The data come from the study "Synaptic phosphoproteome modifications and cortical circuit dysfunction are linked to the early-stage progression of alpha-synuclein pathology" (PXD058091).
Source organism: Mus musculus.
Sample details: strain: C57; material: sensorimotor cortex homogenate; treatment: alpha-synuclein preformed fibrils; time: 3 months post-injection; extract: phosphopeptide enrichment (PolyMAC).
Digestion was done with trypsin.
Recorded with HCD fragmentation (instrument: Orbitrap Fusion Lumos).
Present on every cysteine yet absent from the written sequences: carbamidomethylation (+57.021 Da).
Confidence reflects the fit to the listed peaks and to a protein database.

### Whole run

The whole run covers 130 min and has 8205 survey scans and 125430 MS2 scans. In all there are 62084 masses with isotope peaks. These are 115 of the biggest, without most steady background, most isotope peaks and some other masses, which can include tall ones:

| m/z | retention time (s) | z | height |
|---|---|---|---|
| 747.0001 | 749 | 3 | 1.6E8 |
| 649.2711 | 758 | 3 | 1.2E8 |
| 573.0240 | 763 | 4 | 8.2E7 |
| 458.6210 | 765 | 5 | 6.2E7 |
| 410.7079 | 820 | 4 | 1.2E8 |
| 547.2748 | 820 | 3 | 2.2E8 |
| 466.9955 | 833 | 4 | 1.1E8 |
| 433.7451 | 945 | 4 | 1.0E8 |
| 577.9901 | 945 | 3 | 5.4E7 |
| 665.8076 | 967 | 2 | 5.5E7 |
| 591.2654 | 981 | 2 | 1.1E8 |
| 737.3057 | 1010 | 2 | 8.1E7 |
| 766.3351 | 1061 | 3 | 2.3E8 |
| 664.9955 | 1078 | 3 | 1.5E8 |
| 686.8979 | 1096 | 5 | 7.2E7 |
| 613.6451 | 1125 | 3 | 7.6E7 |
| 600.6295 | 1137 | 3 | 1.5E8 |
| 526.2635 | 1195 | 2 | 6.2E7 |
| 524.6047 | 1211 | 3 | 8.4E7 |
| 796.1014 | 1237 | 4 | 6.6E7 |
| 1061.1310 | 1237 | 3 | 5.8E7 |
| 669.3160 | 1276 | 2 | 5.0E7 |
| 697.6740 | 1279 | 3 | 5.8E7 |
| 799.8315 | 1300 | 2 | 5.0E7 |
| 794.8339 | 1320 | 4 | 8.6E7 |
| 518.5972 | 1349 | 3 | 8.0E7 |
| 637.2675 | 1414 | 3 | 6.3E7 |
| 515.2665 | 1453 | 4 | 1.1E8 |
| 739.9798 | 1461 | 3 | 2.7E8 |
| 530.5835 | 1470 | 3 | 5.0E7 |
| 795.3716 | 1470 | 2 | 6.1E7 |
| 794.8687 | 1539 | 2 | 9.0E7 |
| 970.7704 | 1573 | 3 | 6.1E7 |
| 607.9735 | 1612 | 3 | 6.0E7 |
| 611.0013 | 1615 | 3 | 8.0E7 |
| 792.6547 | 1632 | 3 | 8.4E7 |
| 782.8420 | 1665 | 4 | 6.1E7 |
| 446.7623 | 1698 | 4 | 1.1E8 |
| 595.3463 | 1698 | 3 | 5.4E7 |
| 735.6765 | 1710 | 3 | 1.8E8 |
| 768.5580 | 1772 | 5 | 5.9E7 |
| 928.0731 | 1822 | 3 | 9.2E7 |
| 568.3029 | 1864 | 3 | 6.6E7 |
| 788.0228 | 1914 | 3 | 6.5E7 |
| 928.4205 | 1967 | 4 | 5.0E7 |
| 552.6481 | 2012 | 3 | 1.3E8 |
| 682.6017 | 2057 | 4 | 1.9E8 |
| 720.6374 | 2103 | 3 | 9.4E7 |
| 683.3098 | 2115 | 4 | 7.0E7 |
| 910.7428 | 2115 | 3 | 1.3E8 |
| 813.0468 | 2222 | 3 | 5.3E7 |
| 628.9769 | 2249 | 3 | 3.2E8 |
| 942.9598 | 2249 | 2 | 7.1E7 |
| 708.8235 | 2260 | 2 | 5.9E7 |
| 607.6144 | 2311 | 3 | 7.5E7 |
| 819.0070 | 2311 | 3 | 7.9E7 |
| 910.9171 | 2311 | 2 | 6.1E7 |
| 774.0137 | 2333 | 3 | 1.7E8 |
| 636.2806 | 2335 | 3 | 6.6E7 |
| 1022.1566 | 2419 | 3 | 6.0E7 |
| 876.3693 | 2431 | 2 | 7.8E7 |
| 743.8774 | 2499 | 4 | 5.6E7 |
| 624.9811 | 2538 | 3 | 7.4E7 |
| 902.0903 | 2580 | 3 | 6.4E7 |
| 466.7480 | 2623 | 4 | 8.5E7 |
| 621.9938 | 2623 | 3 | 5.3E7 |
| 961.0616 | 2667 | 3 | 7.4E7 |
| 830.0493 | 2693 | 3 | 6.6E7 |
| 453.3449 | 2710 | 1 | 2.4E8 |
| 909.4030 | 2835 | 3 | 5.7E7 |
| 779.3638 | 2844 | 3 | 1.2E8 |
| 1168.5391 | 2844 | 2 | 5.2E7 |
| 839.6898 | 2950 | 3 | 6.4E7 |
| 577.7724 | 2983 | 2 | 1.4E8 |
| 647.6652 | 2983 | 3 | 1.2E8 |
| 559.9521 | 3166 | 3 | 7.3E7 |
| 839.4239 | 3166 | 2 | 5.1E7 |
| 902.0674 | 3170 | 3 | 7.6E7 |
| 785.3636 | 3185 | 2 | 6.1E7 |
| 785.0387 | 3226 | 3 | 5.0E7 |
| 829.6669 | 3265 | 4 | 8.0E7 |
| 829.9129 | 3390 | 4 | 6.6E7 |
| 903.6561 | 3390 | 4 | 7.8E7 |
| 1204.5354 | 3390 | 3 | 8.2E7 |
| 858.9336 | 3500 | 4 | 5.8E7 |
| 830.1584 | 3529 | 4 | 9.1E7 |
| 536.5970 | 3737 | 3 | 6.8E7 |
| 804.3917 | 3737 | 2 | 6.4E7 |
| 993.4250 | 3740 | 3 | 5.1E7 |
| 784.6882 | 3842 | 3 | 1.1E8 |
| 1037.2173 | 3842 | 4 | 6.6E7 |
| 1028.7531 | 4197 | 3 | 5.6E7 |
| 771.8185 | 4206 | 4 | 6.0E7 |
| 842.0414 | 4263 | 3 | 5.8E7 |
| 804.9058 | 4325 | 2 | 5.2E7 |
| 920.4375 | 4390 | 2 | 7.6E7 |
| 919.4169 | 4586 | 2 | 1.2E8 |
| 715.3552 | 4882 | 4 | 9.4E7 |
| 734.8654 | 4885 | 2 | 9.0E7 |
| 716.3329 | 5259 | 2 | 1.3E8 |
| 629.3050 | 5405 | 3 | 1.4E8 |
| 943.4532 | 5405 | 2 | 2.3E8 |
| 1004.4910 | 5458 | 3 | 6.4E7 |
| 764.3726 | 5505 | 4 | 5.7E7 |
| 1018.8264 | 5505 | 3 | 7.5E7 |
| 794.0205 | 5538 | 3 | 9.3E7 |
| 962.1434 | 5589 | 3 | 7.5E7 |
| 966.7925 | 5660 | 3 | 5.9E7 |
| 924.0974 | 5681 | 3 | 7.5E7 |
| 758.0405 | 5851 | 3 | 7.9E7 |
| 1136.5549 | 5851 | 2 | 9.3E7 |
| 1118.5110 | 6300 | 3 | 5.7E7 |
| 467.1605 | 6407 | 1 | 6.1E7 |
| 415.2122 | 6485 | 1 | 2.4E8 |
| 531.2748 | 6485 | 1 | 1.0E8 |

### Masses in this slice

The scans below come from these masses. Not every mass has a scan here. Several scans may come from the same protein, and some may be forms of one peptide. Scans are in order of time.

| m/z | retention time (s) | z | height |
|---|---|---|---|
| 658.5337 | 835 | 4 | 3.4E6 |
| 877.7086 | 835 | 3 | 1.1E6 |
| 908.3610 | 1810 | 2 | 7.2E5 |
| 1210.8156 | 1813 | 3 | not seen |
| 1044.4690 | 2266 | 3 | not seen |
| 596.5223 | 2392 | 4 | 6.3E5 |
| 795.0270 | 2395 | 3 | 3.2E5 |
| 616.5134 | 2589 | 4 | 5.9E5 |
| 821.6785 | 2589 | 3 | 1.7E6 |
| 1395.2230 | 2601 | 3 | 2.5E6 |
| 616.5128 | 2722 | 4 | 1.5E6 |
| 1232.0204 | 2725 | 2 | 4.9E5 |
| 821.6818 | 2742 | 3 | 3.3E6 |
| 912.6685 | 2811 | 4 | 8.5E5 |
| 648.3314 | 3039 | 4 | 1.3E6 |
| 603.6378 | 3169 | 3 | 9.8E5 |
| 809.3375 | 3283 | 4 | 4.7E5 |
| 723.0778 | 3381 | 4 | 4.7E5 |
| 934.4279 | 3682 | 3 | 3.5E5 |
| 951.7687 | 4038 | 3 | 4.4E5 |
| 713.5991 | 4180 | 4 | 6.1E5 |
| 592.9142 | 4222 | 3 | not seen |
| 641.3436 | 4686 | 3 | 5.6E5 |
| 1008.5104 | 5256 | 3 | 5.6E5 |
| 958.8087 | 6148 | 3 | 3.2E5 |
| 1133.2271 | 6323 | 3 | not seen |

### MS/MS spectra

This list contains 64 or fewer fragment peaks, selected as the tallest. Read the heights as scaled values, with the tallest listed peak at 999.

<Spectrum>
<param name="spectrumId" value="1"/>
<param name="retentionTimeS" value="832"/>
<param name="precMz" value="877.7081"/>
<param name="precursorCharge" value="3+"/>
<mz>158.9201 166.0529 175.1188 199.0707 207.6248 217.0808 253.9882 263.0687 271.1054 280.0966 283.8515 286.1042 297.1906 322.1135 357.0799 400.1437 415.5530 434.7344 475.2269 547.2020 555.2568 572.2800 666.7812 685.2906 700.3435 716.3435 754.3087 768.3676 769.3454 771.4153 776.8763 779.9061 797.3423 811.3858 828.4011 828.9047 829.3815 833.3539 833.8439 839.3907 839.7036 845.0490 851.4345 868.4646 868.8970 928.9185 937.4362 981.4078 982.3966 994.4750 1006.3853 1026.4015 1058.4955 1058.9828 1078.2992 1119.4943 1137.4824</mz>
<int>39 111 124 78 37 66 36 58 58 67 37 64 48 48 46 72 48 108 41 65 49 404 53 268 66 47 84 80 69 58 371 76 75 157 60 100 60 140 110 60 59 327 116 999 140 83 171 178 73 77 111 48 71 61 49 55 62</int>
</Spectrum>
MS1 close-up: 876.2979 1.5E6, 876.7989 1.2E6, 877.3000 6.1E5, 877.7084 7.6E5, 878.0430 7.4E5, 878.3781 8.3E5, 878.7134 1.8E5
Fragment assignments: 175.1188 = y1 +R; 475.2269 = y4 +GNE; 572.2800 = y5 +P; 771.4153 = y7 +AK; 868.4646 = y8 +P; 434.7344 = y8²⁺; 776.8763 = y14²⁺; 547.2020 = b6; 797.3423 = b8 +LH; 555.2568 = y5-NH3; 851.4345 = y8-NH3; 768.3676 = y14-NH3²⁺; 811.3858 = y15-H3PO4²⁺; 868.8970 = y16-H3PO4²⁺; 937.4362 = y17-H3PO4²⁺; 1058.4955 = y19-H3PO4²⁺; 271.1054 = b4-H2O; 400.1437 = b5-H2O; 769.3454 = a8; 845.0490 = prec-H3PO4³⁺; 199.0707 = SE-H2O internal; 217.0808 = SE internal; 297.1906 = PAK internal; 685.2906 = PRDNSD internal
Best match: GGSSEELHDS(+79.97)PRDNSDPAKPGNER
Est. probability: 90%
From: Hepatoma-derived growth factor-related protein 2 (Hdgfl2, Q3UMU9)

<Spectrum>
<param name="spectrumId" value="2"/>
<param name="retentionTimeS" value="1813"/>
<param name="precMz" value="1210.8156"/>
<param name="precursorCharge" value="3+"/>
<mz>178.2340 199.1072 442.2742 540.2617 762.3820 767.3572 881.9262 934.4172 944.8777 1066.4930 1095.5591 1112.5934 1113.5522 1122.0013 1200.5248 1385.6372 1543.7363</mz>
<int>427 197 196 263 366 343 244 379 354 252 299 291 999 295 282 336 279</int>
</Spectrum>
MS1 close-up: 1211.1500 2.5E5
Fragment assignments: 762.3820 = y6; 934.4172 = y8 +GD; 1200.5248 = y10 +HE; 944.8777 = y16²⁺; 199.1072 = b2 +TP
Best match: TPT(+79.97)PLM(+15.99)ANDSTETSEAGEEEEDHEGDSENKER
Est. probability: 30%
Competing matches: TPTPLM(+15.99)ANDSTETS(+79.97)EAGEEEEDHEGDSENKER, 10%; TPTPLM(+15.99)ANDS(+79.97)TETSEAGEEEEDHEGDSENKER, 10%; TPTPLM(+15.99)ANDSTET(+79.97)SEAGEEEEDHEGDSENKER, 5%
The doubt is over which residue is modified.
From: Synaptic vesicle membrane protein VAT-1 homolog-like (Vat1l, Q80TB8), if the peptide is right

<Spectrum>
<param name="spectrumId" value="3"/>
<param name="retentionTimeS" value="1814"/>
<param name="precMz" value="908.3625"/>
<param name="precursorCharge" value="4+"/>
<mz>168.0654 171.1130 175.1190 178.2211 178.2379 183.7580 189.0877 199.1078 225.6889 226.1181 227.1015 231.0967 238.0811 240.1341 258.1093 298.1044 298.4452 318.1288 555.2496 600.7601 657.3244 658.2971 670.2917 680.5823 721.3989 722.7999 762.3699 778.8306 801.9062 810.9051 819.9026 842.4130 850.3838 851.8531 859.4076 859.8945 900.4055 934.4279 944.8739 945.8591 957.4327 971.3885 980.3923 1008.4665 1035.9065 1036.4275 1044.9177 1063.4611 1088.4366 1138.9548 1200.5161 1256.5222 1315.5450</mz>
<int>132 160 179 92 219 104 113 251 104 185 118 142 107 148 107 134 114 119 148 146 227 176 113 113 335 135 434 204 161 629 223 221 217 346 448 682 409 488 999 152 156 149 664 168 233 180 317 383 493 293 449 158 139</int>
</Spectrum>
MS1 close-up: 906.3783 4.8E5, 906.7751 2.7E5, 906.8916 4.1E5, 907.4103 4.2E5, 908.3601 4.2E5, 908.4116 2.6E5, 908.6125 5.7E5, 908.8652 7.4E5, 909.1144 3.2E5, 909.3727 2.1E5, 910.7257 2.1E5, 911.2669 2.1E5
Fragment assignments: 175.1190 = y1 +R; 762.3699 = y6; 934.4279 = y8 +GD; 1063.4611 = y9 +E; 1200.5161 = y10 +H; 600.7601 = y10²⁺; 1315.5450 = y11 +D; 722.7999 = y12²⁺ +E; 851.8531 = y14²⁺ +EE; 944.8739 = y16²⁺ +GE; 980.3923 = y17²⁺ +A; 1044.9177 = y18²⁺ +E; 1088.4366 = y19²⁺ +S; 1138.9548 = y20²⁺ +T; 199.1078 = b2 +TP; 657.3244 = b6; 842.4130 = b8 +AN; 957.4327 = b9 +D; 859.4076 = y7-H2O; 971.3885 = y17-H2O²⁺; 1035.9065 = y18-H2O²⁺; 1256.5222 = b12-H3PO4; 171.1130 = a2; 189.0877 = TS internal; 231.0967 = TE internal; 258.1093 = EAG internal; 318.1288 = ETS internal
Best match: TPTPLM(+15.99)ANDS(+79.97)TETSEAGEEEEDHEGDSENKER
Est. probability: 55%
Competing matches: TPTPLM(+15.99)ANDST(+79.97)ETSEAGEEEEDHEGDSENKER, 30%; TPT(+79.97)PLM(+15.99)ANDSTETSEAGEEEEDHEGDSENKER, 10%
The doubt is over which residue is modified.
From: Synaptic vesicle membrane protein VAT-1 homolog-like (Vat1l, Q80TB8)

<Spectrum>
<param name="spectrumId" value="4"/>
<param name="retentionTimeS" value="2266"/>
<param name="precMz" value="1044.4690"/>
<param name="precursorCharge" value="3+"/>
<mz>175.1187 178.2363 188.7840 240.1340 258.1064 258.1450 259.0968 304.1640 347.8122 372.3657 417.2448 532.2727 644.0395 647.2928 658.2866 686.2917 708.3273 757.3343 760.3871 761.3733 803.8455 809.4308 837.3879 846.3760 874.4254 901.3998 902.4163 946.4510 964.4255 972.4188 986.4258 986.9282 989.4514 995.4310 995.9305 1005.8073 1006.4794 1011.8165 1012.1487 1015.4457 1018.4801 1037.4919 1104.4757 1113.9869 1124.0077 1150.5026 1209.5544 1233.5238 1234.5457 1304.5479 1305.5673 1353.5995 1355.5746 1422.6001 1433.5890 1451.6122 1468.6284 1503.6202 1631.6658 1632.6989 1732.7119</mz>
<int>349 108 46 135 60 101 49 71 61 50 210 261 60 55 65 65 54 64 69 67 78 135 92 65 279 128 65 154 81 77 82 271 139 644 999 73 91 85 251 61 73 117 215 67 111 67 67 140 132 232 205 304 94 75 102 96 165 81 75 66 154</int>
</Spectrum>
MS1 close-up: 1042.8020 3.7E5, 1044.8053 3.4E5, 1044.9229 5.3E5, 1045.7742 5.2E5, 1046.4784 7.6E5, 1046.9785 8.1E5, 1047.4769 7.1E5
Fragment assignments: 175.1187 = y1 +R; 708.3273 = y6; 837.3879 = y7 +E; 1037.4919 = y9 +SL; 1209.5544 = y11 +GD; 1353.5995 = y13 +GS; 1468.6284 = y14 +D; 972.4188 = y19²⁺; 1451.6122 = y28²⁺; 1104.4757 = y22-NH3²⁺; 809.4308 = b8-H3PO4; 1011.8165 = prec-H3PO4³⁺; 240.1340 = LGS-H2O internal; 258.1450 = LGS internal; 1012.1487 = prec-H3PO4³⁺+i
Best match: KTPEGRAS(+79.97)PALGSGHHDGSGDSLEMSSLDR
Est. probability: 50%
Competing matches: KT(+79.97)PEGRASPALGSGHHDGSGDSLEMSSLDR, 35%
The doubt is over which residue is modified.
From: Mitochondrial import receptor subunit TOM70 (Tomm70, Q9CZW5)

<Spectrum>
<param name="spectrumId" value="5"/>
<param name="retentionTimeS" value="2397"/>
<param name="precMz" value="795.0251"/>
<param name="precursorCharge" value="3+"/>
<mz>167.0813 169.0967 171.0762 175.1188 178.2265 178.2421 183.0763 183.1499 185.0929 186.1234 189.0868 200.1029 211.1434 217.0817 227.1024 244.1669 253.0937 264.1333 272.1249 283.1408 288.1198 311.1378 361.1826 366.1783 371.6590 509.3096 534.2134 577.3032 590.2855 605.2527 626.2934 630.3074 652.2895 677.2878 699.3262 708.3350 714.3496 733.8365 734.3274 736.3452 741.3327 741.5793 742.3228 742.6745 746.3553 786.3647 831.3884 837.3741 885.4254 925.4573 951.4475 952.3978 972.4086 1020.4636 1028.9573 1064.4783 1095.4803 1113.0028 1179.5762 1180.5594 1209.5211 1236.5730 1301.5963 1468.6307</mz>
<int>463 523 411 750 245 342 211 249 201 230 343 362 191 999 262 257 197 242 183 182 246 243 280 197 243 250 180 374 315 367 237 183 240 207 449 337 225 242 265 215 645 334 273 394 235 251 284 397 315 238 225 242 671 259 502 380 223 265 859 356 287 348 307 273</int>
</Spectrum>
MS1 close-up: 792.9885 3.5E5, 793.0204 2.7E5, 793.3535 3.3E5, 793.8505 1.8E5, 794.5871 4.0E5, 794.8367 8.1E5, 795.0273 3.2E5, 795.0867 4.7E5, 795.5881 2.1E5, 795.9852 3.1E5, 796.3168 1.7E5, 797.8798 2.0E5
Fragment assignments: 175.1188 = y1 +R; 577.3032 = y5; 708.3350 = y6 +M; 837.3741 = y7 +E; 1209.5211 = y11; 677.2878 = y13²⁺ +GS; 1468.6307 = y14 +D; 972.4086 = y19²⁺; 1028.9573 = y20²⁺ +L; 1064.4783 = y21²⁺ +A; 1113.0028 = y22²⁺ +P; 1020.4636 = y9-NH3
Best match: ASPALGSGHHDGSGDSLEMSSLDR
Est. probability: 90%
From: Mitochondrial import receptor subunit TOM70 (Tomm70, Q9CZW5)

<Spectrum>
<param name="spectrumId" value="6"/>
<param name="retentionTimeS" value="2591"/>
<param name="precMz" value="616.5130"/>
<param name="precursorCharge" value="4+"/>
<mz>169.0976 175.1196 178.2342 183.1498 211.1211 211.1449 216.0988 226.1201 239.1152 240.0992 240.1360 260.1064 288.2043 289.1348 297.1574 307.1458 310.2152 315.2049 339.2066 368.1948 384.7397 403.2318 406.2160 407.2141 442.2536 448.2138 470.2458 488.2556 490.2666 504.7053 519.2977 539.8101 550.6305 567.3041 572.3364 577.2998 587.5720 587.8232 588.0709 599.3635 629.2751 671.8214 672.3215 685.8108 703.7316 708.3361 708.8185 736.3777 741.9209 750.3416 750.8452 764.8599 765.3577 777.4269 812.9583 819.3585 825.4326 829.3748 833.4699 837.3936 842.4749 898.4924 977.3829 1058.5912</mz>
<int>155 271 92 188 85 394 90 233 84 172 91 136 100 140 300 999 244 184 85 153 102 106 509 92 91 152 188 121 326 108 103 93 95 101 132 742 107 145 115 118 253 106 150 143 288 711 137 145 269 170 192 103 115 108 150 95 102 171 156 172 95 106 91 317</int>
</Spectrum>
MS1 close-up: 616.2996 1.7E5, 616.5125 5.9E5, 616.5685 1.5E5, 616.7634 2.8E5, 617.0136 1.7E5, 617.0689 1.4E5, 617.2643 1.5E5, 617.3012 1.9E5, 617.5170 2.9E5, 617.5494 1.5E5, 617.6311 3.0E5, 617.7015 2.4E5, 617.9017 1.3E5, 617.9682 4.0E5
Compared with scan 5, the neutral mass is about 79.97 Da heavier. Recurring here: scan 5's y1, y5, y6 and y7.
Fragment assignments: 175.1196 = y1 +R; 403.2318 = y3 +LD; 490.2666 = y4 +S; 577.2998 = y5 +S; 708.3361 = y6 +M; 837.3936 = y7 +E; 819.3585 = y7-H2O; 764.8599 = b17-H3PO4²⁺; 829.3748 = b18-H3PO4²⁺; 339.2066 = PALG internal; 765.3577 = b17-H3PO4²⁺+i
Best match: AS(+79.97)PALGSGHHDGSGDSLEMSSLDR
Est. probability: 65%
Competing matches: ASPALGS(+79.97)GHHDGSGDSLEMSSLDR, 10%; ASPALGSGHHDGS(+79.97)GDSLEMSSLDR, 10%; ASPALGSGHHDGSGDS(+79.97)LEMSSLDR, 5%
The doubt is over which residue is modified.
From: Mitochondrial import receptor subunit TOM70 (Tomm70, Q9CZW5)

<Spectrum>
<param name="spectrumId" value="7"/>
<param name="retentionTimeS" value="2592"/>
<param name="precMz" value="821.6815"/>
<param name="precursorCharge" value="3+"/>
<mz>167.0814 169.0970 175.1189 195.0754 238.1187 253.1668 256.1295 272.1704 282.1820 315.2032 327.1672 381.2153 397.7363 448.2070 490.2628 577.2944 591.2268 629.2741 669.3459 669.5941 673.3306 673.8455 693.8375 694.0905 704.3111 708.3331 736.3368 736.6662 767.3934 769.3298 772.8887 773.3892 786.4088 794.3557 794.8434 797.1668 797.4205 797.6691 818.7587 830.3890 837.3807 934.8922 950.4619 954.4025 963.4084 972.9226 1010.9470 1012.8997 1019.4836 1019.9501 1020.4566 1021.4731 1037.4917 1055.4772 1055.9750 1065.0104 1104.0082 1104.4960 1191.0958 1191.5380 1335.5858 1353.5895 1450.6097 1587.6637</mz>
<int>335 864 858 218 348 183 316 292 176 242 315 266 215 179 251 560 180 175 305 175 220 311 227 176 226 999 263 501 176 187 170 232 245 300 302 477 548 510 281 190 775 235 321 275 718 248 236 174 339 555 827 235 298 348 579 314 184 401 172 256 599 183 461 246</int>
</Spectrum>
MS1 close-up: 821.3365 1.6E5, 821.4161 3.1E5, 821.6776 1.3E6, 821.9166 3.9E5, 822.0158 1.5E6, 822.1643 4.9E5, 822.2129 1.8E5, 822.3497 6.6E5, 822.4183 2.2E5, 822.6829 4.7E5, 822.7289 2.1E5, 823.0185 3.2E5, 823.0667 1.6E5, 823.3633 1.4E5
Relative to scan 5, this peptide measures about 79.97 Da heavier. The peaks in common include that scan's y1, y5, y6 and y7.
Fragment assignments: 175.1189 = y1 +R; 490.2628 = y4 +SLD; 577.2944 = y5 +S; 708.3331 = y6 +M; 837.3807 = y7 +E; 950.4619 = y8 +L; 256.1295 = b3 +ASP; 327.1672 = b4 +A; 1019.4836 = y9-H3PO4; 1191.5380 = y11-H3PO4; 1335.5858 = y13-H3PO4; 1450.6097 = y14-H3PO4; 1587.6637 = y15-H3PO4; 934.8922 = y18-H3PO4²⁺; 963.4084 = y19-H3PO4²⁺; 1019.9501 = y20-H3PO4²⁺; 1055.4772 = y21-H3PO4²⁺; 238.1187 = b3-H2O; 282.1820 = PAL internal; 1020.4566 = y20-H3PO4²⁺+i; 1055.9750 = y21-H3PO4²⁺+i
Best match: ASPALGSGHHDGSGDS(+79.97)LEMSSLDR
Est. probability: 55%
Competing matches: ASPALGSGHHDGS(+79.97)GDSLEMSSLDR, 40%
The doubt is over which residue is modified.
From: Mitochondrial import receptor subunit TOM70 (Tomm70, Q9CZW5)

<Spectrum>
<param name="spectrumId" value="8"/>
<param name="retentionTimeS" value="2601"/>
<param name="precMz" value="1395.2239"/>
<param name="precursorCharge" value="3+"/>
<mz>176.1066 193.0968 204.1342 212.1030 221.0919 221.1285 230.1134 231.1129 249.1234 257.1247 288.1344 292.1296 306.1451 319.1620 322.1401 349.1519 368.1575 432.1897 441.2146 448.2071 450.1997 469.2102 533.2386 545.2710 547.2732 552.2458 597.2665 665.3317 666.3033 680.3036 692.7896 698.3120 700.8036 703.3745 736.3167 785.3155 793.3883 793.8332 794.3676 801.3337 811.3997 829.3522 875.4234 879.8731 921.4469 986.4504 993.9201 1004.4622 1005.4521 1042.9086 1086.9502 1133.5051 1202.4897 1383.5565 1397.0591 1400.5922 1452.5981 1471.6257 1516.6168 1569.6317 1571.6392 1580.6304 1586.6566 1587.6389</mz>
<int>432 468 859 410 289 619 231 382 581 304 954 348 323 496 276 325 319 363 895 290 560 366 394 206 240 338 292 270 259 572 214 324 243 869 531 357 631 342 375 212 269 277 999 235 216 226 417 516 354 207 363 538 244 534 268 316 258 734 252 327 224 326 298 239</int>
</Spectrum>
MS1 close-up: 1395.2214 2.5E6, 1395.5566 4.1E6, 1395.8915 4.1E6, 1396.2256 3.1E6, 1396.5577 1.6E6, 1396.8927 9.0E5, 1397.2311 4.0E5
Fragment assignments: 204.1342 = y2 +GK; 319.1620 = y3 +D; 448.2071 = y4 +E; 547.2732 = y5 +V; 703.3745 = y6 +R; 875.4234 = y8 +GD; 1004.4622 = y9 +E; 1133.5051 = y10 +E; 249.1234 = b2 +FT; 306.1451 = b3 +G; 469.2102 = b4 +Y; 597.2665 = b5 +Q; 698.3120 = b6 +T; 811.3997 = b7 +I; 986.4504 = y9-H2O; 785.3155 = y14-H3PO4²⁺; 1042.9086 = y20-H3PO4²⁺; 231.1129 = b2-H2O; 288.1344 = b3-H2O; 680.3036 = b6-H2O; 793.3883 = b7-H2O; 794.3676 = b7-NH3; 921.4469 = b8-H2O; 221.1285 = a2; 441.2146 = a4; 193.0968 = GY-CO internal; 212.1030 = QT-H2O internal; 221.0919 = GY internal; 230.1134 = QT internal; 257.1247 = QQ internal; 292.1296 = YQ internal; 322.1401 = TGY internal; 349.1519 = GYQ internal; 450.1997 = TGYQ internal
Best match: FTGYQTIQQQSSSETEGEGGNTADAS(+79.97)S(+79.97)EEEGDRVEDGK
Est. probability: 55%
Competing matches: FTGYQTIQQQSSSETEGEGGNT(+79.97)ADAS(+79.97)SEEEGDRVEDGK, 10%; FTGYQTIQQQSSSETEGEGGNT(+79.97)ADASS(+79.97)EEEGDRVEDGK, 10%
The doubt is over which residue is modified.
From: Hepatoma-derived growth factor-related protein 3 (Hdgfl3, Q9JMG7), if the peptide is right

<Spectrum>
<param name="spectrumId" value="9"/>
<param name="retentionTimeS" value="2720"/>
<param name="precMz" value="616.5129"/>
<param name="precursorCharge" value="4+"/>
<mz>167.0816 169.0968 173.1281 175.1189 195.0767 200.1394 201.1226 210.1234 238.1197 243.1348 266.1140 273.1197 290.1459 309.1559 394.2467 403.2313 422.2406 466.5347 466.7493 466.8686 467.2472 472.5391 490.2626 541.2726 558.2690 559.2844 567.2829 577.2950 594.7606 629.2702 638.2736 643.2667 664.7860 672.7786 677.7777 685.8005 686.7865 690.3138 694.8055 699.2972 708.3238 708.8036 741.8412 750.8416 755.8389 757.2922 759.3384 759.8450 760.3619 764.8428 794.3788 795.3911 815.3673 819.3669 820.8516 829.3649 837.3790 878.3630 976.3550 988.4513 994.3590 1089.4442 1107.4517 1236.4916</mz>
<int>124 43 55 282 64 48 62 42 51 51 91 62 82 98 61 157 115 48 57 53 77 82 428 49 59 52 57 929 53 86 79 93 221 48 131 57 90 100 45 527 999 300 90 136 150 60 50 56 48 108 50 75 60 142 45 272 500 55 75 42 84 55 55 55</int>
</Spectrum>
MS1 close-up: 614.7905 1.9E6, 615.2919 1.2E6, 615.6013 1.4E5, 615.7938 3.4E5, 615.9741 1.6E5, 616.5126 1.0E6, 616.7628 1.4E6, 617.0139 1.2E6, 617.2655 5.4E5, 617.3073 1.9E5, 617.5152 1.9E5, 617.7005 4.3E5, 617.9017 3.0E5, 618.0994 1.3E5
Relative to scan 5, the neutral mass is about 79.97 Da heavier. Recurring here: that scan's y1, y5 and y7.
Fragment assignments: 175.1189 = y1 +R; 290.1459 = y2 +D; 403.2313 = y3 +L; 490.2626 = y4 +S; 577.2950 = y5 +S; 837.3790 = y7 +EM; 757.2922 = b16²⁺; 878.3630 = b18²⁺ +LE; 273.1197 = y2-NH3; 559.2844 = y5-H2O; 819.3669 = y7-H2O; 238.1197 = b3-H3PO4; 309.1559 = b4-H3PO4; 422.2406 = b5-H3PO4; 1236.4916 = b13-H2O; 664.7860 = b15-H3PO4²⁺; 764.8428 = b17-H3PO4²⁺; 829.3649 = b18-H3PO4²⁺; 169.0968 = PA internal; 173.1281 = SL-CO internal; 201.1226 = SL internal; 243.1348 = LE internal
Best match: AS(+79.97)PALGSGHHDGSGDSLEMSSLDR
Est. probability: 95%
From: Mitochondrial import receptor subunit TOM70 (Tomm70, Q9CZW5)

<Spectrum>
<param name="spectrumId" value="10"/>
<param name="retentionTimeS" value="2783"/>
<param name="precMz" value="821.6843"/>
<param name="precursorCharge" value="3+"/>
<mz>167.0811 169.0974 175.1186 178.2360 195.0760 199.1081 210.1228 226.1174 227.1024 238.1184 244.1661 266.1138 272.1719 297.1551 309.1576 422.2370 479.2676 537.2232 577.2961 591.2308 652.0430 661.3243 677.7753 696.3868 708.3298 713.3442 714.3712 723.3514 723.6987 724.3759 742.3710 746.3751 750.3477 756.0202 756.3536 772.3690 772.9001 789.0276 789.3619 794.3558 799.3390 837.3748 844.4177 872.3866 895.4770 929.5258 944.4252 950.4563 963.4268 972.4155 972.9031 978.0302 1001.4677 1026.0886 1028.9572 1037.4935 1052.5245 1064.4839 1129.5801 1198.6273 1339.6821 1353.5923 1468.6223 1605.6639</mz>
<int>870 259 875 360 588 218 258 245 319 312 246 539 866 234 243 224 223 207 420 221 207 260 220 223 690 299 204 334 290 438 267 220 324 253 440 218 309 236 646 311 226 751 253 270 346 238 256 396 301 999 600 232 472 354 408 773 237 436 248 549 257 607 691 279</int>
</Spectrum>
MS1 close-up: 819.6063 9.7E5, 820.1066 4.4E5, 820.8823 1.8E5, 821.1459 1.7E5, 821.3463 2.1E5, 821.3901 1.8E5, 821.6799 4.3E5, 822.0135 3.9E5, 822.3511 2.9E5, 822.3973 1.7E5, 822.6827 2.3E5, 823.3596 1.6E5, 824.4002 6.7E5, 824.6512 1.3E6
The same neutral mass as scan 9, at another charge. The peaks in common include scan 9's y1, y5 and y7.
Fragment assignments: 175.1186 = y1 +R; 577.2961 = y5; 708.3298 = y6 +M; 837.3748 = y7 +E; 950.4563 = y8 +L; 1037.4935 = y9 +S; 1353.5923 = y13; 1468.6223 = y14 +D; 1605.6639 = y15 +H; 972.4155 = y19²⁺; 1028.9572 = y20²⁺ +L; 1064.4839 = y21²⁺ +A; 238.1184 = b3-H3PO4; 309.1576 = b4-H3PO4; 422.2370 = b5-H3PO4; 479.2676 = b6-H3PO4; 789.0276 = prec-H3PO4³⁺; 789.3619 = prec-H3PO4³⁺+i
Best match: AS(+79.97)PALGSGHHDGSGDSLEMSSLDR
Est. probability: 99%
From: Mitochondrial import receptor subunit TOM70 (Tomm70, Q9CZW5)

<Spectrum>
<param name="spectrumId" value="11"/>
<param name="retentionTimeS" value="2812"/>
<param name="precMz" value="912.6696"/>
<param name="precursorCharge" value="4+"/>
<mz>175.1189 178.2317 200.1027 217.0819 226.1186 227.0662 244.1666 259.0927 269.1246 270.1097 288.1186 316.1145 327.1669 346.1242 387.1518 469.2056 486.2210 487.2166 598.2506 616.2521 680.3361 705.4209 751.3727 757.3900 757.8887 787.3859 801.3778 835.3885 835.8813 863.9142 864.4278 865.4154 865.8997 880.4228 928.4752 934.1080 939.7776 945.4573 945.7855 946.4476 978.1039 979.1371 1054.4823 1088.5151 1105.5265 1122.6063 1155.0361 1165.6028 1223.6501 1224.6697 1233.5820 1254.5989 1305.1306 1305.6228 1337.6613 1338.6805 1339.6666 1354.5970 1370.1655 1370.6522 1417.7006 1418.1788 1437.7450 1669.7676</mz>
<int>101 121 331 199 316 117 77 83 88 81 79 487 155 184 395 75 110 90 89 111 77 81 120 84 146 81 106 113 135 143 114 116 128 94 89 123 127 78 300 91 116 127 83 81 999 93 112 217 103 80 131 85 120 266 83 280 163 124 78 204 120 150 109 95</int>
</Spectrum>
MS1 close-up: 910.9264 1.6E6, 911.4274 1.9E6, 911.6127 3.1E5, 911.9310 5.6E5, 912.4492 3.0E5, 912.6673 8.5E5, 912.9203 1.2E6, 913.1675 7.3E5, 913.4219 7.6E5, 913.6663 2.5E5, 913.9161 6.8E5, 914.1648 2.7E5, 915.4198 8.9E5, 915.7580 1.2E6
Fragment assignments: 175.1189 = y1 +R; 226.1186 = y3²⁺ +FE; 680.3361 = y5 +TQ; 751.3727 = y6 +A; 880.4228 = y7 +E; 1105.5265 = y9 +PQ; 1233.5820 = y10 +Q; 1370.6522 = y11 +H; 1669.7676 = y14 +PSD; 835.3885 = y14²⁺; 978.1039 = y26³⁺; 200.1027 = b3 +AGA; 487.2166 = b6 +ASE; 616.2521 = b7 +E; 1088.5151 = y9-NH3; 1155.0361 = y21-NH3²⁺; 1254.5989 = y23-H2O²⁺; 1305.1306 = y24-H3PO4²⁺; 1417.7006 = y26-H3PO4²⁺; 469.2056 = b6-H2O; 598.2506 = b7-H2O; 270.1097 = ASE-H2O internal; 288.1186 = ASE internal; 346.1242 = SEE internal; 1305.6228 = y24-H3PO4²⁺+i
Best match: AGAASEEVPQT(+79.97)SLSSARPGTPSDHQPQEATQFER selected as M+1
Est. probability: 90%

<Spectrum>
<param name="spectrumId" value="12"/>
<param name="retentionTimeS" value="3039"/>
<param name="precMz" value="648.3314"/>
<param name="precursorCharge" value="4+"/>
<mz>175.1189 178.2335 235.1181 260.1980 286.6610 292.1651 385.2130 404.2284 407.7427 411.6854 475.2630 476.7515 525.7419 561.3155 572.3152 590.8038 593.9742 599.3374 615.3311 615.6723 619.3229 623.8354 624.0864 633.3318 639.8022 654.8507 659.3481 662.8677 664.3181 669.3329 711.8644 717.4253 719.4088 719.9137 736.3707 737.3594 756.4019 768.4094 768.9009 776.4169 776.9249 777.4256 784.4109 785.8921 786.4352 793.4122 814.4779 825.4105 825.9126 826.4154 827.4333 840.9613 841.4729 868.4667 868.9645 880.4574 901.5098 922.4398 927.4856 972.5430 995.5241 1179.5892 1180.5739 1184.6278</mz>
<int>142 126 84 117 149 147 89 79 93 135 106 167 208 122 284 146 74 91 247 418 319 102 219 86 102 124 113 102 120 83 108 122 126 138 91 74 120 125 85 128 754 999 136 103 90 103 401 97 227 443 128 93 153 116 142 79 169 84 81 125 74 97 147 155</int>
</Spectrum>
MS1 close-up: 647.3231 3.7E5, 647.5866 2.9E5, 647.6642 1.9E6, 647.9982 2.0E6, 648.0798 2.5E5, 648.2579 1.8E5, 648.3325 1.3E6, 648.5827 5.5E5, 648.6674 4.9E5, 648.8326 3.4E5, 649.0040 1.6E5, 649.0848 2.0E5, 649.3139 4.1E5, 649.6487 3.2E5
Fragment assignments: 175.1189 = y1 +R; 717.4253 = y6; 814.4779 = y7 +P; 407.7427 = y7²⁺; 901.5098 = y8 +S; 972.5430 = y9 +A; 1184.6278 = y11 +PD; 411.6854 = b6²⁺; 525.7419 = b8²⁺ +LD; 476.7515 = b8-H3PO4²⁺; 590.8038 = b10-H3PO4²⁺; 654.8507 = b11-H3PO4²⁺; 623.8354 = prec-H3PO4⁴⁺; 624.0864 = prec-H3PO4⁴⁺+i
Best match: RRVS(+79.97)QDLDVEKPDASPTSLQLR
Est. probability: 90%
From: SAM and SH3 domain-containing protein 1 (Sash1, P59808)

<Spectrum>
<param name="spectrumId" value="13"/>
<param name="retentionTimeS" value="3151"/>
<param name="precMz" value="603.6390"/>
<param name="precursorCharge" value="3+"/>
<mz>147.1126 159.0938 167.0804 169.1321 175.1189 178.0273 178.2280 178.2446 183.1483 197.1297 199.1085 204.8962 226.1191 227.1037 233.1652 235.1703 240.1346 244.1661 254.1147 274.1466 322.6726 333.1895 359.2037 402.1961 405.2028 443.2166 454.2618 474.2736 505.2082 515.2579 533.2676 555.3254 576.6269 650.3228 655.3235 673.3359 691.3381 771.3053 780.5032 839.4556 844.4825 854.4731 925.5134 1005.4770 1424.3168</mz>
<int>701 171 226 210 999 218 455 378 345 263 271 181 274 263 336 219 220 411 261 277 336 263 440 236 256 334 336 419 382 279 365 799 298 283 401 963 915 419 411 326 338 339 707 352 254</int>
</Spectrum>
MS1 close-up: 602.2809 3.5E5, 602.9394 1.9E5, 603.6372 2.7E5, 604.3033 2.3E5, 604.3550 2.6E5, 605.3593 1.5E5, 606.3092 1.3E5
Fragment assignments: 175.1189 = y1 +R; 359.2037 = y3 +PS; 771.3053 = y7; 274.1466 = b5²⁺; 322.6726 = b6²⁺ +P; 854.4731 = b8 +PL; 925.5134 = b9 +A; 515.2579 = y5-H3PO4
Best match: KFSSPPPLAIGTSS(+79.97)PSR
Est. probability: 45%
Competing matches: KFSSPPPLAIGT(+79.97)SSPSR, 35%; KFSSPPPLAIGTS(+79.97)SPSR, 15%
The doubt is over which residue is modified.
From: Ras-specific guanine nucleotide-releasing factor 1 (Rasgrf1, P27671)

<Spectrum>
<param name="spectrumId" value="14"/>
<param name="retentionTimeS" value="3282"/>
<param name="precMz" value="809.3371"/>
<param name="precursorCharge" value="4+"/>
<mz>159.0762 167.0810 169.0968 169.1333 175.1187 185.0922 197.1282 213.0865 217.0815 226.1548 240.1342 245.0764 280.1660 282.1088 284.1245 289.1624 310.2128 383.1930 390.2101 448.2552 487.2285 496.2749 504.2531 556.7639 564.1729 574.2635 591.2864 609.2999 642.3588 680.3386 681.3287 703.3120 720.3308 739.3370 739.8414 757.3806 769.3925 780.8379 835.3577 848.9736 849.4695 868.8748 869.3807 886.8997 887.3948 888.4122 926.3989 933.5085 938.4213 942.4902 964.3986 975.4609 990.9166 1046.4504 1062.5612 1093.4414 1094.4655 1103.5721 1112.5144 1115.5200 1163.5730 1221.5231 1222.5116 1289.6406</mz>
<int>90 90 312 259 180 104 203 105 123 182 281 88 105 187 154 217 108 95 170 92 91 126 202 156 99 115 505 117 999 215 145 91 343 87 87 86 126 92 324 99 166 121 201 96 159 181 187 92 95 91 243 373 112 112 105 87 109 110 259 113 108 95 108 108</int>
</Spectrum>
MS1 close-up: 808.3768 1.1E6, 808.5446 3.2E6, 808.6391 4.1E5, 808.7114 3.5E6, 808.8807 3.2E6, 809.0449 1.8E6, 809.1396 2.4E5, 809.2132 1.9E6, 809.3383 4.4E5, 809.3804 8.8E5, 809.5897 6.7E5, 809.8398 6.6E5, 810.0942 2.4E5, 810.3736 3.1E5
Fragment assignments: 175.1187 = y1 +R; 642.3588 = y5; 757.3806 = y6 +D; 888.4122 = y7 +M; 975.4609 = y8 +S; 1112.5144 = y9 +H; 556.7639 = y9²⁺; 739.3370 = y12²⁺ +SFM; 868.8748 = y15²⁺ +GSD; 926.3989 = y16²⁺ +N(+0.98); 990.9166 = y17²⁺ +E; 383.1930 = b4-NH3; 739.8414 = y12²⁺+i; 869.3807 = y15²⁺+i
Best match: VGDKEKAS(+79.97)ETEEN(+0.98)GSDSFMHSMDPQLER
Est. probability: 90%
From: Dynamin-1 (Dnm1, P39053)

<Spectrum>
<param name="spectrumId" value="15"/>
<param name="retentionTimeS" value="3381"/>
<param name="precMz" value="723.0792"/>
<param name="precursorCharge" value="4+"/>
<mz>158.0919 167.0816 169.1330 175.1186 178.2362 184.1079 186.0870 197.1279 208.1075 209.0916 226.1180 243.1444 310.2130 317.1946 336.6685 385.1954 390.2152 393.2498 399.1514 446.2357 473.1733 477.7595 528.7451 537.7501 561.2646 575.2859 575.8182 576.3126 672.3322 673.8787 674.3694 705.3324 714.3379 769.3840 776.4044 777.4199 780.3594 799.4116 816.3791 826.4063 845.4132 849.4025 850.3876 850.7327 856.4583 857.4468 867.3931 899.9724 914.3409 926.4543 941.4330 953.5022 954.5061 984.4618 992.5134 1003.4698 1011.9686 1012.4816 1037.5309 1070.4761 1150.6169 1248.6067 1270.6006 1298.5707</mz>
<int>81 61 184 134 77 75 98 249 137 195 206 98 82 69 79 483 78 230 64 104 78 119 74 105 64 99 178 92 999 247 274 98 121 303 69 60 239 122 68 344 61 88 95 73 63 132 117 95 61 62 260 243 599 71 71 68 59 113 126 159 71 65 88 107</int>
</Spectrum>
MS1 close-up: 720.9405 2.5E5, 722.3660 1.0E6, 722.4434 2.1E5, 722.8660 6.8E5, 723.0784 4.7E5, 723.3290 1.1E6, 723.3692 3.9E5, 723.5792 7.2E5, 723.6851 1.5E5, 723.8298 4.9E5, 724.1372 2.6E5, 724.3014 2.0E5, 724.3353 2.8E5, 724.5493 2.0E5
Fragment assignments: 175.1186 = y1 +R; 317.1946 = y3 +AA; 446.2357 = y4 +E; 672.3322 = y6 +PE; 336.6685 = y6²⁺; 769.3840 = y7 +P; 385.1954 = y7²⁺; 826.4063 = y8 +G; 941.4330 = y9 +D; 1070.4761 = y10 +E; 1298.5707 = y12 +PM; 243.1444 = b2 +NK; 390.2152 = b3 +F; 914.3409 = b8; 158.0919 = y1-NH3; 226.1180 = b2-NH3; 1011.9686 = b19-H3PO4²⁺; 399.1514 = EDGP internal; 473.1733 = DPME internal
Best match: NKFGS(+79.97)ADNIAHLKDPMEDGPPEEAAR
Est. probability: 99%
From: Transmembrane and coiled-coil domains protein 2 (Tmcc2, Q80W04)

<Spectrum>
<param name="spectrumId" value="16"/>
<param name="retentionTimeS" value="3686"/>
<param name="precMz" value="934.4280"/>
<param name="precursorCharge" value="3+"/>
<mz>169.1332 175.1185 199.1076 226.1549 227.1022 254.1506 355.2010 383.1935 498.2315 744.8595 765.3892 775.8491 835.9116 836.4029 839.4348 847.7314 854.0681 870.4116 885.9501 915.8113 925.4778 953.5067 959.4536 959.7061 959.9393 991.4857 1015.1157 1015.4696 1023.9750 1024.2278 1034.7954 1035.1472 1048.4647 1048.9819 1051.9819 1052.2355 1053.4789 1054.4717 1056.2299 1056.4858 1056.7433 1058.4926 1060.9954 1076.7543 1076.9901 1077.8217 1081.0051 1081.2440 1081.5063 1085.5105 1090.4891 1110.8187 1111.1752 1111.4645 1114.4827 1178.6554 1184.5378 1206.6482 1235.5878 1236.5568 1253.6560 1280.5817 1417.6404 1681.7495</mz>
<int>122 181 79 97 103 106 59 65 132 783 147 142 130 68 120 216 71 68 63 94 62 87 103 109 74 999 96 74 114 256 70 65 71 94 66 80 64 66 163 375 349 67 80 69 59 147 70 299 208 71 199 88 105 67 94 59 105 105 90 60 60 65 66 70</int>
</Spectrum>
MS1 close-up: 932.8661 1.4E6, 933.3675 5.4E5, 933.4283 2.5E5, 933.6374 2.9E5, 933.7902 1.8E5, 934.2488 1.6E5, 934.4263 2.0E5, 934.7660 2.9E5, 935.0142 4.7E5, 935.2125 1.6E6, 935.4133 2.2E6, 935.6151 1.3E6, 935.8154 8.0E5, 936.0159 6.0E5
Fragment assignments: 175.1185 = y1 +R; 839.4348 = y7; 1253.6560 = y11; 1054.4717 = b11; 1417.6404 = y12-NH3; 169.1332 = a2
Best match: VPAEGSEGTPEGQAGT(+79.97)PGFLTSPELHR
Est. probability: 50%
From: Ectopic P granules protein 5 homolog (Epg5, Q80TA9), if the peptide is right

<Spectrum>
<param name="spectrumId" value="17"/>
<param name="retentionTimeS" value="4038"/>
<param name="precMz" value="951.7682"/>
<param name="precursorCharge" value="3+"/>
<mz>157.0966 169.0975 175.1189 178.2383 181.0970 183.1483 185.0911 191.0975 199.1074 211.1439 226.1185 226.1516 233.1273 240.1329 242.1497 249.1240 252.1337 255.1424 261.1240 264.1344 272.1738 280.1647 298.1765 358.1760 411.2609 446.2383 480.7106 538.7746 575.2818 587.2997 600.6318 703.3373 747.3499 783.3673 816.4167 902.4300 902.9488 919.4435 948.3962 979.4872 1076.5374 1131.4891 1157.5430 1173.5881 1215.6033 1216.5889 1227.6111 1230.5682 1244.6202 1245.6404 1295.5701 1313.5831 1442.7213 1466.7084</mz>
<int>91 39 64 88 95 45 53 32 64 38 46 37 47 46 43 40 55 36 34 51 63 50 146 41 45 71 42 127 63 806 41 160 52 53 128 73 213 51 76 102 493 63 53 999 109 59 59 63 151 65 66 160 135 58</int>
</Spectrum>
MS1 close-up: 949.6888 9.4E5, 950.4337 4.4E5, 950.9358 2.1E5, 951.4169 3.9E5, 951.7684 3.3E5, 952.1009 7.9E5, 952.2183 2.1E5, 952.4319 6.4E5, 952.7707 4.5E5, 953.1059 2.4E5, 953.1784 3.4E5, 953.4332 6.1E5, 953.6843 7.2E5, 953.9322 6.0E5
Fragment assignments: 175.1189 = y1 +R; 272.1738 = y2 +P; 446.2383 = y4 +SS; 575.2818 = y5 +E; 703.3373 = y6 +Q; 816.4167 = y7 +L; 979.4872 = y8 +Y; 1076.5374 = y9 +P; 538.7746 = y9²⁺; 1173.5881 = y10 +P; 587.2997 = y10²⁺; 1244.6202 = y11 +A; 1442.7213 = y13 +PT; 185.0911 = b2 +SP; 298.1765 = b3 +L; 411.2609 = b4 +L; 480.7106 = b9²⁺; 1131.4891 = b11 +GN; 1230.5682 = b12 +V; 255.1424 = y2-NH3; 1227.6111 = y11-NH3; 280.1647 = b3-H2O; 1313.5831 = b13-H3PO4; 157.0966 = a2; 169.0975 = AP internal; 181.0970 = PT-H2O internal; 183.1483 = PL-CO internal; 199.1074 = PT internal; 211.1439 = PL internal; 233.1273 = PY-CO internal; 242.1497 = LQ internal; 261.1240 = PY internal; 358.1760 = PPY internal
Best match: SPLLSAS(+79.97)HSGNVT(+79.97)PTAPPYLQESSPR
Est. probability: 35%
Competing matches: SPLLS(+79.97)ASHSGNVT(+79.97)PTAPPYLQESSPR, 30%; SPLLSASHS(+79.97)GNVT(+79.97)PTAPPYLQESSPR, 30%
The doubt is over which residue is modified.
From: Type 2 phosphatidylinositol 4,5-bisphosphate 4-phosphatase (Pip4p2, Q9CZX7)

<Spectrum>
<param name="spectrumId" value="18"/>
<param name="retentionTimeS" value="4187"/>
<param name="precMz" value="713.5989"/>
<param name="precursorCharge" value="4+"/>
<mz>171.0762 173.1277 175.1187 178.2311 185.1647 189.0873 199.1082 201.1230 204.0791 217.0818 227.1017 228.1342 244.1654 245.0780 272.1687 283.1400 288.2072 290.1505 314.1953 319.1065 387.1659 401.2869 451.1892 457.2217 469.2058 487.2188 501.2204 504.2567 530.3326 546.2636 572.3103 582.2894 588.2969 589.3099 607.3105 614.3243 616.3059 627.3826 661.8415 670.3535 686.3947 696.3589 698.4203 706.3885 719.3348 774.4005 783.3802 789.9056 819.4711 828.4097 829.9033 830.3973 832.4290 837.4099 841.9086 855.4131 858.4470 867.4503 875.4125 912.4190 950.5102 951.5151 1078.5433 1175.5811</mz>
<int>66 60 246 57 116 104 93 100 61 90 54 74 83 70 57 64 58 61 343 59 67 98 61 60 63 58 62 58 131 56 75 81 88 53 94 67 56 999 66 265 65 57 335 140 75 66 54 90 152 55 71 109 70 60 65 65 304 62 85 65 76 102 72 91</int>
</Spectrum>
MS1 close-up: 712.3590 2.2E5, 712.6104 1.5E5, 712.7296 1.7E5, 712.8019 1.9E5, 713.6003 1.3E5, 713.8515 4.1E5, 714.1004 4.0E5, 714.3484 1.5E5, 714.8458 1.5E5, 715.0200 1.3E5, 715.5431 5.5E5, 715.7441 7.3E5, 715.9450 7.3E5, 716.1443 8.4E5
Fragment assignments: 175.1187 = y1 +R; 288.2072 = y2 +L; 401.2869 = y3 +I; 530.3326 = y4 +E; 627.3826 = y5 +P; 314.1953 = y5²⁺; 698.4203 = y6 +A; 858.4470 = y7 +C; 1078.5433 = y9 +GY; 1175.5811 = y10 +P; 588.2969 = y10²⁺; 837.4099 = y21³⁺; 607.3105 = b5; 706.3885 = b6 +V; 819.4711 = b7 +L; 950.5102 = b8 +M; 855.4131 = b22³⁺; 589.3099 = b5-H2O; 789.9056 = b14-H3PO4²⁺; 829.9033 = b14-H2O²⁺; 830.3973 = b14-NH3²⁺; 185.1647 = a2; 173.1277 = TV-CO internal; 199.1082 = PE-CO internal; 201.1230 = TV internal; 227.1017 = PE internal; 228.1342 = QV internal
Best match: IVEHQVLMKTVCGT(+79.97)PGYCAPEILR
Est. probability: 70%
Competing matches: IVEHQVLMKT(+79.97)VCGTPGYCAPEILR, 30%
The doubt is over which residue is modified.
From: Calcium/calmodulin-dependent protein kinase type IV (Camk4, P08414)

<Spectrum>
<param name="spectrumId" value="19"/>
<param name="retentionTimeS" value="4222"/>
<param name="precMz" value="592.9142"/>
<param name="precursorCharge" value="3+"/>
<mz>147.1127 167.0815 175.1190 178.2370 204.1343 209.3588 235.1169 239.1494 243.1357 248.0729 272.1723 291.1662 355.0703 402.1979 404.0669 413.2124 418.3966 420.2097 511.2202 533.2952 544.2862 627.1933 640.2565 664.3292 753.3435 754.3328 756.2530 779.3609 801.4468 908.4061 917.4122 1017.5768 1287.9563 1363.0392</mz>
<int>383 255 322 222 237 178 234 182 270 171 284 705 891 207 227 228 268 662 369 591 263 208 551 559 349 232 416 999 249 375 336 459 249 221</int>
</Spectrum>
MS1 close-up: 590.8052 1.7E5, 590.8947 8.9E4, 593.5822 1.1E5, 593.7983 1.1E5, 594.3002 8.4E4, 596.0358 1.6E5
Fragment assignments: 147.1127 = y1 +K; 204.1343 = y2 +G; 291.1662 = y3 +S; 420.2097 = y4 +E; 533.2952 = y5 +L; 664.3292 = y6 +M; 779.3609 = y7 +D; 908.4061 = y8 +E; 627.1933 = b5; 756.2530 = b6 +E; 402.1979 = y4-H2O; 243.1357 = EL internal
Best match: T(+79.97)TTNEELEDMLESGK
Est. probability: 40%
Competing matches: TT(+79.97)TNEELEDMLESGK, 35%; TTT(+79.97)NEELEDMLESGK, 25%
The doubt is over which residue is modified.
From: Syntaxin-1B (Stx1b, P61264)

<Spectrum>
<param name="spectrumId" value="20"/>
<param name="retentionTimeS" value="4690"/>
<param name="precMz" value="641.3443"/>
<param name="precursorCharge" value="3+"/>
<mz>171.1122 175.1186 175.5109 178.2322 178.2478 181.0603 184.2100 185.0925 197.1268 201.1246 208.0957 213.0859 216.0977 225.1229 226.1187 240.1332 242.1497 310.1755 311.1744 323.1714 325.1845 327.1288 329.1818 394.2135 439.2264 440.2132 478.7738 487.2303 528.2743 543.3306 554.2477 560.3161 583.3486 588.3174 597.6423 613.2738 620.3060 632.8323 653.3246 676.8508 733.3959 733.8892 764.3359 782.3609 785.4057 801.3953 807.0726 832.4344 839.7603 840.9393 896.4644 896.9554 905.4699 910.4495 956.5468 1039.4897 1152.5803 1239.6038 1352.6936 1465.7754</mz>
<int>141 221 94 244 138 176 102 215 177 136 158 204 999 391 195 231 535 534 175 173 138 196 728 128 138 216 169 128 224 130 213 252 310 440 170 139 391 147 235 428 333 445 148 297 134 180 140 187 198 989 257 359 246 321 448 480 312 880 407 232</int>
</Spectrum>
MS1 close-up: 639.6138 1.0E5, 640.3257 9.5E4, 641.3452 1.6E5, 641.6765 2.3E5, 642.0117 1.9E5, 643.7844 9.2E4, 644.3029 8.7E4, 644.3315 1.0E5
Fragment assignments: 310.1755 = y2 +YK; 554.2477 = y4 +DE; 782.3609 = y6 +EV; 910.4495 = y7 +K; 1039.4897 = y8 +E; 1152.5803 = y9 +I; 1239.6038 = y10 +S; 620.3060 = y10²⁺; 1352.6936 = y11 +L; 676.8508 = y11²⁺; 1465.7754 = y12 +L; 733.3959 = y12²⁺; 840.9393 = y14²⁺ +SQ; 242.1497 = b2 +LQ; 329.1818 = b3 +S; 764.3359 = y6-H2O; 832.4344 = y14-NH3²⁺; 896.4644 = y15-NH3²⁺; 225.1229 = b2-NH3; 311.1744 = b3-H2O; 440.2132 = b4-NH3; 733.8892 = b13-NH3²⁺; 201.1246 = LS internal; 216.0977 = QS internal
Best match: LQSQLLSIEKEVDEYK
Est. probability: 99%
From: Dynamin-1 (Dnm1, P39053)

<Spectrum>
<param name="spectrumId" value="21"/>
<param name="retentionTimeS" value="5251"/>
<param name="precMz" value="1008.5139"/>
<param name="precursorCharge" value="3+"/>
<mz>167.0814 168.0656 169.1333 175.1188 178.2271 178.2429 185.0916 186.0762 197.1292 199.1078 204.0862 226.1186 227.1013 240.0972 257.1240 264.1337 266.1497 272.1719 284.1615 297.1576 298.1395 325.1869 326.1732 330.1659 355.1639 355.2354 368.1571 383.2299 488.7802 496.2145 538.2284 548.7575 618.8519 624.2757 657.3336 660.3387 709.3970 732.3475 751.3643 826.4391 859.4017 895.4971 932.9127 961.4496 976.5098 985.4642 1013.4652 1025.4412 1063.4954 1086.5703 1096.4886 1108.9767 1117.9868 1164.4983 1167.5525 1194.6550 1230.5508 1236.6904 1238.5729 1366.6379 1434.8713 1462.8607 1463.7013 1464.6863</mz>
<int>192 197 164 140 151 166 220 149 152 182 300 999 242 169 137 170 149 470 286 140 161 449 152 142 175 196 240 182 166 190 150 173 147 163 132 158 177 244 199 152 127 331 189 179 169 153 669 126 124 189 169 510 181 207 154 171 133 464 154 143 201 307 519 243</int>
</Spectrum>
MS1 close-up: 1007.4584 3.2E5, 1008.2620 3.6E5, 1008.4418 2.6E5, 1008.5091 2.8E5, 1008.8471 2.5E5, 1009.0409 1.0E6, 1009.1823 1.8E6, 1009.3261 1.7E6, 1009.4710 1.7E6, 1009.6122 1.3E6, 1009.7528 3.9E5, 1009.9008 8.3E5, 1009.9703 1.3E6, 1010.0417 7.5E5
Fragment assignments: 175.1188 = y1 +R; 272.1719 = y2 +P; 657.3336 = y6; 1013.4652 = y10; 709.3970 = b7; 1236.6904 = b12; 618.8519 = b12²⁺; 1462.8607 = b14 +IL; 548.7575 = y11-H3PO4²⁺; 1238.5729 = y13-H3PO4; 1366.6379 = y15-H3PO4; 1463.7013 = y16-H3PO4; 732.3475 = y16-H3PO4²⁺; 488.7802 = b10-H2O²⁺; 1434.8713 = a14; 226.1186 = PGA internal; 297.1576 = QAP internal; 330.1659 = SIE internal
Best match: ILRGPGDVVSIEILPGAAAT(+79.97)PSGDDAQAPR
Est. probability: 90%
From: Formin-like protein 1 (Fmnl1, Q9JL26)

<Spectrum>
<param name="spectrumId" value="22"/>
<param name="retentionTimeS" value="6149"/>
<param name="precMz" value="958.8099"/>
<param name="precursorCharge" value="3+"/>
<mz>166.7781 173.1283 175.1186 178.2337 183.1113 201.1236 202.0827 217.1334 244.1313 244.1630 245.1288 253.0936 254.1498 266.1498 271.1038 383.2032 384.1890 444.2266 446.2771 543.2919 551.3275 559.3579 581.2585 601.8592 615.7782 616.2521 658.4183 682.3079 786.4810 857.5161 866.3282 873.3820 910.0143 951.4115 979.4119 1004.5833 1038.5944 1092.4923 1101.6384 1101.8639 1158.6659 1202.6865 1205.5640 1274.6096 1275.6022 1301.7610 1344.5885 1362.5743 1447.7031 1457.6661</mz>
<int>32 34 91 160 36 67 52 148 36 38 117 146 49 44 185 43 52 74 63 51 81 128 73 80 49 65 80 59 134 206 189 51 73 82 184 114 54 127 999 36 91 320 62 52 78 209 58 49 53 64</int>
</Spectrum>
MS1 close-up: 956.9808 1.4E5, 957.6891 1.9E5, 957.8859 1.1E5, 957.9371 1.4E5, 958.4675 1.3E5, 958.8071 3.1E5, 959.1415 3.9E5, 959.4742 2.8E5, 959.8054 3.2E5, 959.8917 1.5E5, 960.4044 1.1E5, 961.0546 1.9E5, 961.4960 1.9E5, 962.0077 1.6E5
Fragment assignments: 175.1186 = y1 +R; 446.2771 = y4 +ASL; 559.3579 = y5 +L; 658.4183 = y6 +V; 786.4810 = y7 +Q; 857.5161 = y8 +A; 1004.5833 = y9 +F; 1101.6384 = y10 +P; 551.3275 = y10²⁺; 1202.6865 = y11 +T; 601.8592 = y11²⁺; 1301.7610 = y12 +V; 202.0827 = b2 +NS; 271.1038 = b3-H3PO4; 384.1890 = b4-H3PO4; 1362.5743 = b13-H3PO4; 173.1283 = VT-CO internal; 183.1113 = VT-H2O internal; 201.1236 = VT internal; 217.1334 = PF-CO internal; 245.1288 = PF internal; 444.2266 = PFAQ internal; 543.2919 = PFAQV internal
Best match: NSS(+79.97)LPSEQHGDDLIVTPFAQVLASLR
Est. probability: 70%
Competing matches: NSSLPS(+79.97)EQHGDDLIVTPFAQVLASLR, 20%
The doubt is over which residue is modified.
From: Phosphodiesterase (Pde4b, B1AWC9)

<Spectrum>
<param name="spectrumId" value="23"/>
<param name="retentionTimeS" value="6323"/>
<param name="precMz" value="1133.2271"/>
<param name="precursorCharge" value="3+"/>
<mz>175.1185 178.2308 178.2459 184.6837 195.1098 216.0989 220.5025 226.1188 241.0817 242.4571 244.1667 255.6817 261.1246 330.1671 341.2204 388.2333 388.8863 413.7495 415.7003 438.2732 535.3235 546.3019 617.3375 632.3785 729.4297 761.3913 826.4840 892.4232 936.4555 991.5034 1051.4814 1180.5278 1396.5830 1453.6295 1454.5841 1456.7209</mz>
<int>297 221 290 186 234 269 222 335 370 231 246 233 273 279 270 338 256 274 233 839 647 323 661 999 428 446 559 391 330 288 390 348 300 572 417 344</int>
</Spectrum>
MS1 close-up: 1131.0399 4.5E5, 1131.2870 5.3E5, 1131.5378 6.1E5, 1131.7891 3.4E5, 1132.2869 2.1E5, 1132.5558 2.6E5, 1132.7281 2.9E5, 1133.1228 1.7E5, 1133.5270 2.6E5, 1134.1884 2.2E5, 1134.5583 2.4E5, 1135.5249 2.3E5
Fragment assignments: 244.1667 = y2 +PK; 341.2204 = y3 +P; 438.2732 = y4 +P; 535.3235 = y5 +P; 632.3785 = y6 +P; 729.4297 = y7 +P; 826.4840 = y8 +P; 413.7495 = y8²⁺; 546.3019 = b5
Best match: VMTTLSVLLGVDLGSMDEEEEAAT(+79.97)PPPPPPPK
Est. probability: 40%
Competing matches: VMTTLS(+79.97)VLLGVDLGSMDEEEEAATPPPPPPPK, 25%; VMTTLSVLLGVDLGS(+79.97)MDEEEEAATPPPPPPPK, 10%; VMTT(+79.97)LSVLLGVDLGSMDEEEEAATPPPPPPPK, 5%
The doubt is over which residue is modified.
From: Stress-induced-phosphoprotein 1 (Stip1, Q60864)

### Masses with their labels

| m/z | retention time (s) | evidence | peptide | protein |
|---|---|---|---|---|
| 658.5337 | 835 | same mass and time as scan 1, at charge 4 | GGSSEELHDS(+79.97)PRDNSDPAKPGNER | Hdgfl2 |
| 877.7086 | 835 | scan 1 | GGSSEELHDS(+79.97)PRDNSDPAKPGNER | Hdgfl2 |
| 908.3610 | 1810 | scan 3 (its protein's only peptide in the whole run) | TPTPLM(+15.99)ANDS(+79.97)TETSEAGEEEEDHEGDSENKER (site uncertain) | Vat1l (rests on one peptide) |
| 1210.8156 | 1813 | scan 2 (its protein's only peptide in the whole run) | TPT(+79.97)PLM(+15.99)ANDSTETSEAGEEEEDHEGDSENKER (only a guess) | Vat1l, if the peptide is right (rests on one peptide) |
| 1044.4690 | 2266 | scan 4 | KTPEGRAS(+79.97)PALGSGHHDGSGDSLEMSSLDR (site uncertain) | Tomm70 |
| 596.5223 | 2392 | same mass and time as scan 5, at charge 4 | ASPALGSGHHDGSGDSLEMSSLDR | Tomm70 |
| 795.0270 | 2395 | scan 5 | ASPALGSGHHDGSGDSLEMSSLDR | Tomm70 |
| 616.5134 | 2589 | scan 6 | AS(+79.97)PALGSGHHDGSGDSLEMSSLDR (site uncertain) | Tomm70 |
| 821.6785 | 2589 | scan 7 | ASPALGSGHHDGSGDS(+79.97)LEMSSLDR (site uncertain) | Tomm70 |
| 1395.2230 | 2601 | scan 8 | FTGYQTIQQQSSSETEGEGGNTADAS(+79.97)S(+79.97)EEEGDRVEDGK (uncertain) | Hdgfl3, if the peptide is right |
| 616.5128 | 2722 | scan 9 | AS(+79.97)PALGSGHHDGSGDSLEMSSLDR | Tomm70 |
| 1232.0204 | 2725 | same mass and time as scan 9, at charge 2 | AS(+79.97)PALGSGHHDGSGDSLEMSSLDR | Tomm70 |
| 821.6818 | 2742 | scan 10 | AS(+79.97)PALGSGHHDGSGDSLEMSSLDR | Tomm70 |
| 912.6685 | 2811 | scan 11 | AGAASEEVPQT(+79.97)SLSSARPGTPSDHQPQEATQFER selected as M+1 | - |
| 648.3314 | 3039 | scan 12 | RRVS(+79.97)QDLDVEKPDASPTSLQLR | Sash1 |
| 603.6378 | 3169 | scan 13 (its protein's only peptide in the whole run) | KFSSPPPLAIGTSS(+79.97)PSR (site uncertain) | Rasgrf1 (rests on one peptide) |
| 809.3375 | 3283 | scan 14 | VGDKEKAS(+79.97)ETEEN(+0.98)GSDSFMHSMDPQLER | Dnm1 |
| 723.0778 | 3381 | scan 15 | NKFGS(+79.97)ADNIAHLKDPMEDGPPEEAAR | Tmcc2 |
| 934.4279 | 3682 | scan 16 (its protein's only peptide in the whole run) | VPAEGSEGTPEGQAGT(+79.97)PGFLTSPELHR (uncertain) | Epg5, if the peptide is right (rests on one peptide) |
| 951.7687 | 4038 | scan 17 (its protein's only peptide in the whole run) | SPLLSAS(+79.97)HSGNVT(+79.97)PTAPPYLQESSPR (site uncertain) | Pip4p2 (rests on one peptide) |
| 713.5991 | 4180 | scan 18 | IVEHQVLMKTVCGT(+79.97)PGYCAPEILR (site uncertain) | Camk4 |
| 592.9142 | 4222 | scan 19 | T(+79.97)TTNEELEDMLESGK (site uncertain) | Stx1b |
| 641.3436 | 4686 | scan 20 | LQSQLLSIEKEVDEYK | Dnm1 |
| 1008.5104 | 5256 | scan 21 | ILRGPGDVVSIEILPGAAAT(+79.97)PSGDDAQAPR | Fmnl1 |
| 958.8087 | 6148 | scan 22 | NSS(+79.97)LPSEQHGDDLIVTPFAQVLASLR (site uncertain) | Pde4b |
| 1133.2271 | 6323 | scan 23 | VMTTLSVLLGVDLGSMDEEEEAAT(+79.97)PPPPPPPK (site uncertain) | Stip1 |

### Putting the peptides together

- Scans 4, 5, 6, 7, 9 and 10: 2 peptides of Mitochondrial import receptor subunit TOM70 (Tomm70, Q9CZW5). These scans cover residues 87-116 of its 611 residues.
- Scans 14 and 20: 2 peptides of Dynamin-1 (Dnm1, P39053). These scans cover residues 300-315 and 630-657 of its 867 residues.